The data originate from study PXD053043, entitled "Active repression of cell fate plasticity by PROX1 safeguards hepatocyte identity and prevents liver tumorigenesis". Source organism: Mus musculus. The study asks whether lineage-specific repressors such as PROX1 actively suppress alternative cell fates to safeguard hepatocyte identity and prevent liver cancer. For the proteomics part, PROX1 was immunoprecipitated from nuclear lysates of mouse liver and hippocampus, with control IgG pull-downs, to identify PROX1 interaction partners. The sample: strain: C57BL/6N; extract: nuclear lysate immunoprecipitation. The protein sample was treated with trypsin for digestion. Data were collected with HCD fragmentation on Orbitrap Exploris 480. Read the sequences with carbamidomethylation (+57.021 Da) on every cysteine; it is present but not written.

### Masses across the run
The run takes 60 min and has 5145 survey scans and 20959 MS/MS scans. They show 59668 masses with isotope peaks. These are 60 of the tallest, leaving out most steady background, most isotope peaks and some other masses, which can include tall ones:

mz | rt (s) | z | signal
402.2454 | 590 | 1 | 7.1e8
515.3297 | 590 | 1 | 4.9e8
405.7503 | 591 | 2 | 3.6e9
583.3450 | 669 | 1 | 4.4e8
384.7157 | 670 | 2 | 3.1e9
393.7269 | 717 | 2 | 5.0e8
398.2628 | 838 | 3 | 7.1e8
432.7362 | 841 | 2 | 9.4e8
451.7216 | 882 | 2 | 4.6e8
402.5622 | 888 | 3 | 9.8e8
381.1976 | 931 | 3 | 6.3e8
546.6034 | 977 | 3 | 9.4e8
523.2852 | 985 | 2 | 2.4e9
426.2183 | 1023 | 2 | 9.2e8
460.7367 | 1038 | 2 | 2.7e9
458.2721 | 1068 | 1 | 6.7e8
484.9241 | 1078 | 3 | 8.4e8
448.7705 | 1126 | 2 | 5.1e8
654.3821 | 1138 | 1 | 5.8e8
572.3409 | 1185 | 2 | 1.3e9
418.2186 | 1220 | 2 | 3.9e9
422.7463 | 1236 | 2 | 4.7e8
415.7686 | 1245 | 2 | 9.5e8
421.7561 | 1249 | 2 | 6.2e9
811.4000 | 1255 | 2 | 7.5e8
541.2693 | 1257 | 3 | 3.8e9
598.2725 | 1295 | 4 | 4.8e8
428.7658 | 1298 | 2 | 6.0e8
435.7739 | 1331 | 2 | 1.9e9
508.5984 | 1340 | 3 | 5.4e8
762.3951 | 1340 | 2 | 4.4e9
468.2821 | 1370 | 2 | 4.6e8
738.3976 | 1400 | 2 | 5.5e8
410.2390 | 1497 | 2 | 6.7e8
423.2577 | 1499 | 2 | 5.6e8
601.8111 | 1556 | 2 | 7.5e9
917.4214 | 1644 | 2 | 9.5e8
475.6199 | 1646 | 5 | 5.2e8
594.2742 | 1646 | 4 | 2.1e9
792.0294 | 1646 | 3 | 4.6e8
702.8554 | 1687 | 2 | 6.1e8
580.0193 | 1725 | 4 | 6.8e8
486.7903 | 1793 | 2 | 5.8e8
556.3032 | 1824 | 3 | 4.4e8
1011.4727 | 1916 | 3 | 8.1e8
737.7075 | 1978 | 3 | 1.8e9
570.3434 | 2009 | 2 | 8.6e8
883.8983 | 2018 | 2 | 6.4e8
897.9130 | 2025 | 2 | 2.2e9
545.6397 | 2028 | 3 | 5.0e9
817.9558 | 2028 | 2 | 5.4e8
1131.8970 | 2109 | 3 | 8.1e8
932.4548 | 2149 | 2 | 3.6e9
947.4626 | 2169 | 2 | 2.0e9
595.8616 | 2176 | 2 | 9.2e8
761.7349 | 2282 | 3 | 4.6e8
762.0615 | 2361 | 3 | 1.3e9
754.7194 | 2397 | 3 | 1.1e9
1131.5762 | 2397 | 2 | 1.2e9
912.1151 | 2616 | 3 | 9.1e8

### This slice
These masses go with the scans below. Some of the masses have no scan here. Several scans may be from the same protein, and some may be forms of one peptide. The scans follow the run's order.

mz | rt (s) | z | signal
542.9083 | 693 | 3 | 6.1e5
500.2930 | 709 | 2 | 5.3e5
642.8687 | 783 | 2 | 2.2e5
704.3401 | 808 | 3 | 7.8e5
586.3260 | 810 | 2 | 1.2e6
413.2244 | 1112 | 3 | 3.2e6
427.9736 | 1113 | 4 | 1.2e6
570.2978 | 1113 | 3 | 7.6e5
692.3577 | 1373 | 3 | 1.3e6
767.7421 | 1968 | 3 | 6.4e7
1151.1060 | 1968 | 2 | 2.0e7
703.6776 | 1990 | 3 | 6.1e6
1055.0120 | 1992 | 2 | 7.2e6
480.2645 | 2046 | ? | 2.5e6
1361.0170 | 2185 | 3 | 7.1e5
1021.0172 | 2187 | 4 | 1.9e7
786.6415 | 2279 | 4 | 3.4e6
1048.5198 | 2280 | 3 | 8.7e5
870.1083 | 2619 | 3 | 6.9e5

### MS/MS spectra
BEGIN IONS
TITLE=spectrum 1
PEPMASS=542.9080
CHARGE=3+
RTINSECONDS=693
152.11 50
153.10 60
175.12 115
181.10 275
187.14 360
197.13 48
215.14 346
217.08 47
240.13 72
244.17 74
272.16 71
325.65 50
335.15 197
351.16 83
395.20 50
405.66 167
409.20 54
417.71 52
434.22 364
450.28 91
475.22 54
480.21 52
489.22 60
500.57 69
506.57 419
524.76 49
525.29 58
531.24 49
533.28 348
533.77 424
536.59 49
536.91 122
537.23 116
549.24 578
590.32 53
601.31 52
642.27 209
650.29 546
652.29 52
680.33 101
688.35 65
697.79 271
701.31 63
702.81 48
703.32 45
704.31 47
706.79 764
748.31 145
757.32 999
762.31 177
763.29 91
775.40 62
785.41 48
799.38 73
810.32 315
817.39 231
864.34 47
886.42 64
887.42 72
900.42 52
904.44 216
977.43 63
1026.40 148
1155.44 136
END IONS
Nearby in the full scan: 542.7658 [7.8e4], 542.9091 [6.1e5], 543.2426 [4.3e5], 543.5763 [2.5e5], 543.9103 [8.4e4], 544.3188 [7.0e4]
Peak assignments: 175.12: y1 +R, 335.15: y2 +C, 434.22: y3 +V, 549.24: y4 +D, 650.29: y5 +T, 325.65: y5++, 810.32: y6 +C, 405.66: y6++, 1026.40: y8 +SE, 1155.44: y9 +E, 642.27: y10++ +K, 706.79: y11++ +E, 757.32: y12++ +T, 215.14: b2 +LT, 688.35: b6, 817.39: b7 +E, 409.20: b7++, 977.43: b8 +C, 489.22: b8++, 531.24: y4-H2O, 697.79: y11-H2O++, 748.31: y12-H2O++, 197.13: b2-H2O, 799.38: b7-H2O, 480.21: b8-H2O++, 187.14: a2, 536.91: parent-H2O+++, 537.23: parent-NH3+++, 217.08: ES internal
Plausible peptides:
#1 LTEKESECTDVCR	99%

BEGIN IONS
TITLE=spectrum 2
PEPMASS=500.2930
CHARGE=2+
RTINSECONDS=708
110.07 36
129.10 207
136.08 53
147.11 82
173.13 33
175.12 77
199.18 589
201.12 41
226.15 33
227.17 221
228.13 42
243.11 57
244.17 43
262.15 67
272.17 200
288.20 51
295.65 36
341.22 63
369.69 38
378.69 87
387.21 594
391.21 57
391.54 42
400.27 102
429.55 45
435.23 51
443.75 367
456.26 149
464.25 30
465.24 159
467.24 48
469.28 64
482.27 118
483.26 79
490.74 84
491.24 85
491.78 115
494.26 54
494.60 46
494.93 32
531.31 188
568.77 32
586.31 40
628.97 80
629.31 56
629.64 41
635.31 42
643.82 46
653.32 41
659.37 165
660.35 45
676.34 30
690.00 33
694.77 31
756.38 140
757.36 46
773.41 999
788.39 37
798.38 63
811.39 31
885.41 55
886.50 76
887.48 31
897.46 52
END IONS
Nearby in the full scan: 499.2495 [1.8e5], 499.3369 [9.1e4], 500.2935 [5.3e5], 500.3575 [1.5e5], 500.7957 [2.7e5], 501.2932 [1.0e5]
Peak assignments: 175.12: y1 +R, 272.17: y2 +P, 400.27: y3 +K, 531.31: y4 +M, 659.37: y5 +Q, 773.41: y6 +N, 387.21: y6++, 886.50: y7 +I, 443.75: y7++, 227.17: b2 +II, 341.22: b3 +N, 756.38: y6-NH3, 378.69: y6-NH3++, 435.23: y7-NH3++, 199.18: a2, 491.78: parent-NH3++, 226.15: KP internal, 228.13: IN internal, 243.11: NQ internal
Plausible peptides:
#1 IINQMKPR	99%

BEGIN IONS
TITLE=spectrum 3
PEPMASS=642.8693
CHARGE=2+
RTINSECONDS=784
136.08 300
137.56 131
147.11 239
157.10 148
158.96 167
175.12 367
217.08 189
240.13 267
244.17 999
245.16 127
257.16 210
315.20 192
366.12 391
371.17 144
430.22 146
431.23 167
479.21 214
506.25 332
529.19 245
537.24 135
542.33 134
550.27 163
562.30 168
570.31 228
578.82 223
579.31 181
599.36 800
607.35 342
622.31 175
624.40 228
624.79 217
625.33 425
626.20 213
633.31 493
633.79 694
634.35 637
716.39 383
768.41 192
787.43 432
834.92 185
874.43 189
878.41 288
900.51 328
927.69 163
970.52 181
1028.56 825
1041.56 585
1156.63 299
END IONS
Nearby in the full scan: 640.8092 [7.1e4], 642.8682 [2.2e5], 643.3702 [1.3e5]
Peak assignments: 147.11: y1 +K, 244.17: y2 +P, 315.20: y3 +A, 542.33: y5 +VQ, 716.39: y7 +SS, 787.43: y8 +A, 900.51: y9 +L, 1028.56: y10 +Q, 1156.63: y11 +Q, 578.82: y11++, 257.16: b2 +KQ, 970.52: b9, 1041.56: b10 +A, 570.31: y11-NH3++, 240.13: b2-NH3, 634.35: parent-NH3++
Plausible peptides:
#1 KQQLASSVQAPK	99%

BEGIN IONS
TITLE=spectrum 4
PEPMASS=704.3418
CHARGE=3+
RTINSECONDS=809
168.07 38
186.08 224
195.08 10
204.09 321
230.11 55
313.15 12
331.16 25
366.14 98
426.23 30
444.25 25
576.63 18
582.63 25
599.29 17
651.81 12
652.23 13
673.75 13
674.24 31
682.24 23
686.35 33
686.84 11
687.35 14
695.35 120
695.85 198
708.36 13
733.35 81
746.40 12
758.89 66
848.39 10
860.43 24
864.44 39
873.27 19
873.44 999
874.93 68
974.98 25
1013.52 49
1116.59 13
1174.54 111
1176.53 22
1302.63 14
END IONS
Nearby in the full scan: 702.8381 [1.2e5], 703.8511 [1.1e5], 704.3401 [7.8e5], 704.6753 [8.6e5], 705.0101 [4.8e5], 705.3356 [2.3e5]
Peak assignments: 733.35: y6, 848.39: y7 +D, 1174.54: y10 +PTQ, 1302.63: y11 +K, 651.81: y11++, 708.36: y12++ +L, 758.89: y13++ +T, 230.11: b2 +TQ, 331.16: b3 +T, 444.25: b4 +L, 1013.52: b9, 313.15: b3-H2O, 426.23: b4-H2O, 168.07: oxonium HexNAc-2H2O, 186.08: oxonium HexNAc-H2O, 204.09: oxonium HexNAc, 366.14: oxonium HexHexNAc, 582.63: Y0+++, 873.44: Y0++, 974.98: Y1++
Plausible peptides:
#1 TQTLKPTQDPTECVK with O-linked sugar of composition HexNAc1Hex1 (+365.132 Da) (unlocalised)	90%

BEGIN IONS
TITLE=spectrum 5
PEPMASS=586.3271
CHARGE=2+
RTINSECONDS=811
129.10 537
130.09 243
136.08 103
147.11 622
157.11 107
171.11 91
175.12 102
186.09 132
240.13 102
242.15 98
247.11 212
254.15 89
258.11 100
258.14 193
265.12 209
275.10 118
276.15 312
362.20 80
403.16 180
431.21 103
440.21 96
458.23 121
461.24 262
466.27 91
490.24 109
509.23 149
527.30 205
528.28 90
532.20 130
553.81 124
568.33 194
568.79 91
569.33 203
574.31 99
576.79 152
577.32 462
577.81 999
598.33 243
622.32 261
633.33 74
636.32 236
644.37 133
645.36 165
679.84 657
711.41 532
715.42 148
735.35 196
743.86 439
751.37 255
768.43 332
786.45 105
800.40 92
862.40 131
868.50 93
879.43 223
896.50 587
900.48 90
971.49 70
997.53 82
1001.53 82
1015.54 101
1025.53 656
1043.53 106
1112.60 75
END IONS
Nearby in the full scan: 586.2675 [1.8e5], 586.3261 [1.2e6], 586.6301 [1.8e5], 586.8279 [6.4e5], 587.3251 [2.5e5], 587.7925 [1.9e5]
Peak assignments: 147.11: y1 +K, 276.15: y2 +E, 461.24: y4 +GQ, 574.31: y5 +L, 645.36: y6 +A, 1015.54: y9 +QLE, 527.30: b4, 598.33: b5 +A, 711.41: b6 +L, 768.43: b7 +G, 896.50: b8 +Q, 1025.53: b9 +E, 129.10: y1-H2O, 130.09: y1-NH3, 258.14: y2-H2O, 997.53: y9-H2O, 868.50: a8, 577.32: parent-H2O++, 577.81: parent-NH3++, 171.11: LG internal, 186.09: GQ internal, 242.15: QL internal, 258.11: QE internal
Plausible peptides:
#1 RQLEALGQEK	99%
Probable second peptide in the scan: EYQELM(+15.99)NTK, 2+, precursor 586.27. Ions: 362.20: y3, 622.32: y5, 751.37: y6, 879.43: y7

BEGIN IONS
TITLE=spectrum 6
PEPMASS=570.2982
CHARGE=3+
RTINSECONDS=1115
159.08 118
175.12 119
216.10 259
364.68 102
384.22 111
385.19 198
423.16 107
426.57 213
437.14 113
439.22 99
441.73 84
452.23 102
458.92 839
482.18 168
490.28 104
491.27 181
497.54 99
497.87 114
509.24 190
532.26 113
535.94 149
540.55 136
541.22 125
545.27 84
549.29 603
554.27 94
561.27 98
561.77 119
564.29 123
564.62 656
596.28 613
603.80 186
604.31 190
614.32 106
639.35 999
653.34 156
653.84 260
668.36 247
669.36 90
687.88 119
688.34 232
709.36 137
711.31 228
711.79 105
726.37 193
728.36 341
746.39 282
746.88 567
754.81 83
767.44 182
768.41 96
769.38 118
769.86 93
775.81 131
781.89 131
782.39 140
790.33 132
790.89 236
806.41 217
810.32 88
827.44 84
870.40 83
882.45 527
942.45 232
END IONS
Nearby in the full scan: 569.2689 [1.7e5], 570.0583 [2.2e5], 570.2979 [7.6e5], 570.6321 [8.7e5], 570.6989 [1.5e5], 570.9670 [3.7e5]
Peak assignments: 439.22: y3 +YEK, 668.36: y5 +TK, 767.44: y6 +V, 384.22: y6++, 882.45: y7 +D, 441.73: y7++, 491.27: y8++ +V, 726.37: y12++, 790.89: y13++ +E, 614.32: b5, 728.36: b6 +N, 364.68: b6++, 827.44: b7 +V, 942.45: b8 +D, 781.89: b13++, 782.39: y13-NH3++, 564.29: parent-H2O+++, 564.62: parent-NH3+++
Plausible peptides:
#1 KELQDNVDVTKYEK	99%

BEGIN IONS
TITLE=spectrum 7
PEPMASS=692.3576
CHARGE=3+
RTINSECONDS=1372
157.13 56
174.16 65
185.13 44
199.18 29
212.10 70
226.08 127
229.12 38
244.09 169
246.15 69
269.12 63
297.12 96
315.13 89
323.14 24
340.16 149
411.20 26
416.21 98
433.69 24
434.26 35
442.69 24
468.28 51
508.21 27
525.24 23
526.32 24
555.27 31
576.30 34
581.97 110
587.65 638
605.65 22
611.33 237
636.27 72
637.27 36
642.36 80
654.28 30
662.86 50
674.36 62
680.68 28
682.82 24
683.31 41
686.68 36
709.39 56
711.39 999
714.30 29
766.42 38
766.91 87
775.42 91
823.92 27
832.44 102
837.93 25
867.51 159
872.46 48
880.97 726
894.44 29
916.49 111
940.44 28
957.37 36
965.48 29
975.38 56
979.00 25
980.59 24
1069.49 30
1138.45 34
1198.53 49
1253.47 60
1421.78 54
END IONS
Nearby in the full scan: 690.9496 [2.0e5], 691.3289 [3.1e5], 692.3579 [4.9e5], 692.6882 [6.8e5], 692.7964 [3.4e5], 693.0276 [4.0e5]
Peak assignments: 642.36: y6, 867.51: y8 +PK, 434.26: y8++, 980.59: y9 +L, 526.32: y10++ +A, 662.86: y13++ +GSE, 1421.78: y14 +P, 711.39: y14++, 775.42: y15++ +Q, 832.44: y16++ +N, 880.97: y17++ +P, 587.65: y17+++, 916.49: y18++ +A, 611.33: y18+++, 244.09: b2 +EN, 315.13: b3 +A, 654.28: b6 +PNQ, 766.42: y15-H2O++, 766.91: y15-NH3++, 823.92: y16-NH3++, 872.46: y17-NH3++, 226.08: b2-H2O, 297.12: b3-H2O, 636.27: b6-H2O, 686.68: parent-NH3+++, 157.13: AL-CO internal, 185.13: AL internal, 212.10: PN internal, 340.16: PNQ internal, 411.20: APNQ internal, 555.27: PGSEAL internal
Plausible peptides:
#1 ENAPNQPGSEALPKPLAGER	99%

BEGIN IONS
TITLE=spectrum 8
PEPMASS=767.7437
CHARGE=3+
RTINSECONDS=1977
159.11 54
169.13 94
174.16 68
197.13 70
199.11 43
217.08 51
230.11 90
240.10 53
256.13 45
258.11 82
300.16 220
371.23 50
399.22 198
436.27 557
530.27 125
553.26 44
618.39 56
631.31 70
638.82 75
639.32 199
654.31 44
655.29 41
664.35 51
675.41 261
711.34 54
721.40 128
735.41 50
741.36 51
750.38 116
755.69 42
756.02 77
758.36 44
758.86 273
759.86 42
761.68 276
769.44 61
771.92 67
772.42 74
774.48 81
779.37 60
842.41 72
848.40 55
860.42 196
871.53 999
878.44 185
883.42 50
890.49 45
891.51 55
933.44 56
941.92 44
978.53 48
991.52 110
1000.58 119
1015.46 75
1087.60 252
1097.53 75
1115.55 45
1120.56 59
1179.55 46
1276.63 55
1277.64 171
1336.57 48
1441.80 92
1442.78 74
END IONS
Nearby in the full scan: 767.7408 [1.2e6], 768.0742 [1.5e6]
Peak assignments: 618.39: y6, 675.41: y7 +G, 774.48: y8 +V, 871.53: y9 +P, 436.27: y9++, 1000.58: y10 +E, 1087.60: y11 +S, 1441.80: y15, 721.40: y15++, 771.92: y16++ +T, 300.16: b3 +ADI, 399.22: b4 +V, 530.27: b5 +M, 631.31: b6 +T, 860.42: b8 +QT, 1115.55: b11 +PAS, 664.35: y14-NH3++, 741.36: b7-H2O, 842.41: b8-H2O, 1097.53: b11-H2O, 371.23: a4, 169.13: PV-CO internal, 197.13: PV internal, 199.11: TP internal, 217.08: SE internal, 230.11: TQ internal, 256.13: PAS internal, 772.42: y16++ iso1
Plausible peptides:
#1 ADIVMTQTPASVSEPVGGTVTIK	99%

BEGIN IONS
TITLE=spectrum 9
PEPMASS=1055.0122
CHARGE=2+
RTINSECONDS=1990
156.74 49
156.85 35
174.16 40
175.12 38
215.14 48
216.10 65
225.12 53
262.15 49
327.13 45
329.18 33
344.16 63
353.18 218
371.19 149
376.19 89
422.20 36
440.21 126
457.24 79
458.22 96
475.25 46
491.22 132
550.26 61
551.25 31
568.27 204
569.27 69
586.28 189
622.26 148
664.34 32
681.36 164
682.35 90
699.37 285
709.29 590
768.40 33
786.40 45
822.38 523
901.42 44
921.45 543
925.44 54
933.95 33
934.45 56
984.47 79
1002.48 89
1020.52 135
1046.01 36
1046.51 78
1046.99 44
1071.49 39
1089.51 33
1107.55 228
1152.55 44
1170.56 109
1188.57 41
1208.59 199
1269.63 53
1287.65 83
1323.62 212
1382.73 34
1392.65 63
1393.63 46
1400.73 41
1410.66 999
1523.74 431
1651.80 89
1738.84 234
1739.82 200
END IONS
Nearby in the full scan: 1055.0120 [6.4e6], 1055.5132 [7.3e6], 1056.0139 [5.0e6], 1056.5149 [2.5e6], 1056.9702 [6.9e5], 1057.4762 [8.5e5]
Peak assignments: 175.12: y1 +R, 262.15: y2 +S, 376.19: y3 +N, 491.22: y4 +D, 622.26: y5 +M, 709.29: y6 +S, 822.38: y7 +L, 921.45: y8 +V, 1020.52: y9 +V, 1107.55: y10 +S, 1208.59: y11 +T, 1323.62: y12 +D, 1410.66: y13 +S, 1523.74: y14 +I, 1651.80: y15 +Q, 1738.84: y16 +S, 933.95: y17++ +Q, 371.19: b3 +ELQ, 458.22: b4 +S, 586.28: b5 +Q, 699.37: b6 +I, 786.40: b7 +S, 901.42: b8 +D, 1002.48: b9 +T, 1089.51: b10 +S, 1188.57: b11 +V, 1287.65: b12 +V, 1400.73: b13 +L, 1392.65: y13-H2O, 1393.63: y13-NH3, 925.44: y17-NH3++, 225.12: b2-H2O, 353.18: b3-H2O, 440.21: b4-H2O, 568.27: b5-H2O, 681.36: b6-H2O, 984.47: b9-H2O, 1071.49: b10-H2O, 1170.56: b11-H2O, 1269.63: b12-H2O, 1382.73: b13-H2O, 215.14: a2, 1046.01: parent-H2O++, 216.10: QS internal, 329.18: LQS internal, 344.16: QSQ internal, 457.24: LQSQ internal, 934.45: y17++ iso1, 1046.51: parent-H2O++ iso1
Plausible peptides:
#1 ELQSQISDTSVVLSMDNSR	99%

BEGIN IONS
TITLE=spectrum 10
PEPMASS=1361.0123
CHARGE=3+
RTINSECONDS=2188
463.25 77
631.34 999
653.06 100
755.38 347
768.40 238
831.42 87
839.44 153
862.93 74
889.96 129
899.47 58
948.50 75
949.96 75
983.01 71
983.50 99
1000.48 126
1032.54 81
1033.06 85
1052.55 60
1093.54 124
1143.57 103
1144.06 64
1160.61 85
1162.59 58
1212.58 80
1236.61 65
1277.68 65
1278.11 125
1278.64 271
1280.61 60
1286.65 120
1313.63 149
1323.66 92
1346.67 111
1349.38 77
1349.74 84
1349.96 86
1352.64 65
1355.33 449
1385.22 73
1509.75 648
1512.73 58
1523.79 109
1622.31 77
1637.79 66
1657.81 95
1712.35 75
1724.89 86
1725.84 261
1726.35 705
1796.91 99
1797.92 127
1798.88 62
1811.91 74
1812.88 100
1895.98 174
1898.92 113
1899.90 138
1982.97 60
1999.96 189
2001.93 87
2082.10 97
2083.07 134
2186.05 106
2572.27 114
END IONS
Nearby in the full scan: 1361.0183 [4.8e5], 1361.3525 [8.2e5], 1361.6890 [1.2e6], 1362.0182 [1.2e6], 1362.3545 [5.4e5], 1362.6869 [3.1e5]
Peak assignments: 463.25: y4, 631.34: y6 +PA, 768.40: y7 +H, 839.44: y8 +A, 1052.55: y10 +NV, 1212.58: y11 +C, 1313.63: y12 +T, 1509.75: y14 +PV, 755.38: y14++, 1637.79: y15 +Q, 862.93: y16++ +S, 1898.92: y18 +SS, 949.96: y18++, 1999.96: y19 +T, 1000.48: y19++, 2186.05: y21 +SV, 1093.54: y21++, 1160.61: b11, 1323.66: b12 +Y, 1523.79: b14 +SL, 1796.91: b17 +SSV, 1895.98: b18 +V, 948.50: b18++, 2082.10: b20 +SV, 2572.27: b25, 1286.65: b25++, 1725.84: b33++, 1143.57: b11-NH3, 889.96: b17-H2O++, 983.01: b19-H2O++, 983.50: b19-NH3++, 1032.54: b20-H2O++, 1355.33: parent-NH3+++, 1726.35: b33++ iso1, 1797.92: b17 iso1
Plausible peptides:
#1 TFPSVRQSSGLYSLSSVVSVTSSSQPVTCNVAHPATNTK	90%

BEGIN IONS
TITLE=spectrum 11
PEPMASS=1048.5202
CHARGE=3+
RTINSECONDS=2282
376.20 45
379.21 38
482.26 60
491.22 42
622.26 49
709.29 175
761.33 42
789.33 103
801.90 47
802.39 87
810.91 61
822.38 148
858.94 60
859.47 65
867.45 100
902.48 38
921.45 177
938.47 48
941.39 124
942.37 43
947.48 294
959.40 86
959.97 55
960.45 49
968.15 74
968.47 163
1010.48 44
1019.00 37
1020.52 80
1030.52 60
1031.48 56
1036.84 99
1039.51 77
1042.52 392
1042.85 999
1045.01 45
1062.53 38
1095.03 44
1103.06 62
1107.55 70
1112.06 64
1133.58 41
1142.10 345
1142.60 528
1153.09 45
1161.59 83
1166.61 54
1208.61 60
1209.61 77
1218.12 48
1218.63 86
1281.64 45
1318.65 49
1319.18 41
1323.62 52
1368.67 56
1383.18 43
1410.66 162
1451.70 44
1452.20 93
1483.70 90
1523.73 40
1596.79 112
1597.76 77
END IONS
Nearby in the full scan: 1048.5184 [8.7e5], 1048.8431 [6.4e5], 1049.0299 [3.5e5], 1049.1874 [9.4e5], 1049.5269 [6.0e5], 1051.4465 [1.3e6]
Against scan 9, this peptide measures about 1034.53 Da heavier. The peaks in common include that scan's y7, y8, y9, y10, y11, y12, y13 and y14.
Peak assignments: 376.20: y3 +NSR, 491.22: y4 +D, 622.26: y5 +M, 709.29: y6 +S, 822.38: y7 +L, 921.45: y8 +V, 1020.52: y9 +V, 1107.55: y10 +S, 1208.61: y11 +T, 1323.62: y12 +D, 1410.66: y13 +S, 1523.73: y14 +I, 1318.65: y23++, 1383.18: y24++ +E, 1451.70: y25++ +H, 379.21: b3 +QIH, 810.91: b13++, 867.45: b14++ +I, 968.47: b16++ +SD, 1019.00: b17++ +T, 1062.53: b18++ +S, 1112.06: b19++ +V, 1161.59: b20++ +V, 1218.12: b21++ +L, 801.90: b13-H2O++, 802.39: b13-NH3++, 858.94: b14-NH3++, 959.97: b16-NH3++, 1010.48: b17-NH3++, 1103.06: b19-H2O++, 1153.09: b20-NH3++, 1209.61: b21-NH3++, 1042.52: parent-H2O+++, 1042.85: parent-NH3+++, 1218.63: b21++ iso1, 1452.20: y25++ iso1
Plausible peptides:
#1 QIHEEEIRELQSQISDTSVVLSMDNSR	99%

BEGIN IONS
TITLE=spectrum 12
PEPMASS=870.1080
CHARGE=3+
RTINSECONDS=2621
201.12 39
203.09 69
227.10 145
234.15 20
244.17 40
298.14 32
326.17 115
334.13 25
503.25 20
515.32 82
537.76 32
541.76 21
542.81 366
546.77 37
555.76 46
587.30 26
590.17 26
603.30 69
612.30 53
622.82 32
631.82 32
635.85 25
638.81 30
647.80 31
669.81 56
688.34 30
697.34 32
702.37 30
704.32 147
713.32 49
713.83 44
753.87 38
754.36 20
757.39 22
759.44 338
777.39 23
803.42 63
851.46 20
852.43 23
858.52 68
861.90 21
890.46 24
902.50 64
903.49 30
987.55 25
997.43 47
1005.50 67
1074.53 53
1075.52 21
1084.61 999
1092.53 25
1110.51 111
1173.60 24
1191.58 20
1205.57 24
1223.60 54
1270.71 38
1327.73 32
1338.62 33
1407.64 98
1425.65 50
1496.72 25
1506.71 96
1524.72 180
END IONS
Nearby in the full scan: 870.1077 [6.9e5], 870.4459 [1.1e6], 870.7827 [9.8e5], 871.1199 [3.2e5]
Peak assignments: 234.15: y2 +SK, 515.32: y5 +PLA, 759.44: y7 +PF, 858.52: y8 +V, 987.55: y9 +E, 1084.61: y10 +P, 542.81: y10++, 1270.71: y12 +SV, 635.85: y12++, 203.09: b2 +AM, 334.13: b3 +M, 997.43: b10, 1110.51: b11 +L, 555.76: b11++, 1223.60: b12 +I, 612.30: b12++, 1338.62: b13 +D, 669.81: b13++, 1425.65: b14 +S, 1524.72: b15 +V, 201.12: y4-NH3++, 1205.57: b12-H2O, 1407.64: b14-H2O, 704.32: b14-H2O++, 1506.71: b15-H2O, 753.87: b15-H2O++, 227.10: PE internal, 326.17: VPE internal
Plausible peptides:
#1 AMMPGEHGSVLIDSVPEVPFPLASK	99%

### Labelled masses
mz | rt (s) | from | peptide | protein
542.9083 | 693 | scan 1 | LTEKESECTDVCR | Slco1a1
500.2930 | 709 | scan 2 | IINQMKPR | Cpsf2
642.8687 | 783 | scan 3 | KQQLASSVQAPK | Rbm28
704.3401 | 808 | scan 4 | TQTLKPTQDPTECVK + O-linked sugar of composition HexNAc1Hex1 (+365.132 Da) (site open) | Slco1a1 (or a close relative)
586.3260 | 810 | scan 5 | RQLEALGQEK | Krt8 (or a close relative)
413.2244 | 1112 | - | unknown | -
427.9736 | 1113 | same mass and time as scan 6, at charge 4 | KELQDNVDVTKYEK | Slco1a1
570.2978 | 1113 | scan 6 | KELQDNVDVTKYEK | Slco1a1
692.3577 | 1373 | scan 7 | ENAPNQPGSEALPKPLAGER | Zhx3
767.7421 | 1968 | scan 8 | ADIVMTQTPASVSEPVGGTVTIK | -
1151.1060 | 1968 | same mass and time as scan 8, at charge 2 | ADIVMTQTPASVSEPVGGTVTIK | -
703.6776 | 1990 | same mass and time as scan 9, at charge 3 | ELQSQISDTSVVLSMDNSR | Krt8 (or a close relative)
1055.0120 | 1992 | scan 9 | ELQSQISDTSVVLSMDNSR | Krt8 (or a close relative)
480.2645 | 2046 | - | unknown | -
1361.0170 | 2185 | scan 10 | TFPSVRQSSGLYSLSSVVSVTSSSQPVTCNVAHPATNTK | -
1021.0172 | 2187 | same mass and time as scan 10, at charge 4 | TFPSVRQSSGLYSLSSVVSVTSSSQPVTCNVAHPATNTK | -
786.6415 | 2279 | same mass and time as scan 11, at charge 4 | QIHEEEIRELQSQISDTSVVLSMDNSR | Krt8 (or a close relative)
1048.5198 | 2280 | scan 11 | QIHEEEIRELQSQISDTSVVLSMDNSR | Krt8 (or a close relative)
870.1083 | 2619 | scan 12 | AMMPGEHGSVLIDSVPEVPFPLASK | Zhx3

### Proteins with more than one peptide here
- Scans 1, 4 and 6: 3 peptides of Solute carrier organic anion transporter family member 1A1 (Slco1a1, Q9QXZ6). These scans cover residues 137-151, 273-286 and 644-656 of its 670 residues. 1 of the peptides could also come from a close relative.
- Scans 5, 9 and 11: 3 peptides of Keratin, type II cytoskeletal 8 (Krt8, P11679). These scans cover residues 155-164 and 232-258 of its 490 residues. 1 of the peptides could also come from a close relative.
- Scans 7 and 12: 2 peptides of Zinc fingers and homeoboxes protein 3 (Zhx3, Q8C0Q2). These scans cover residues 200-219 and 552-576 of its 951 residues.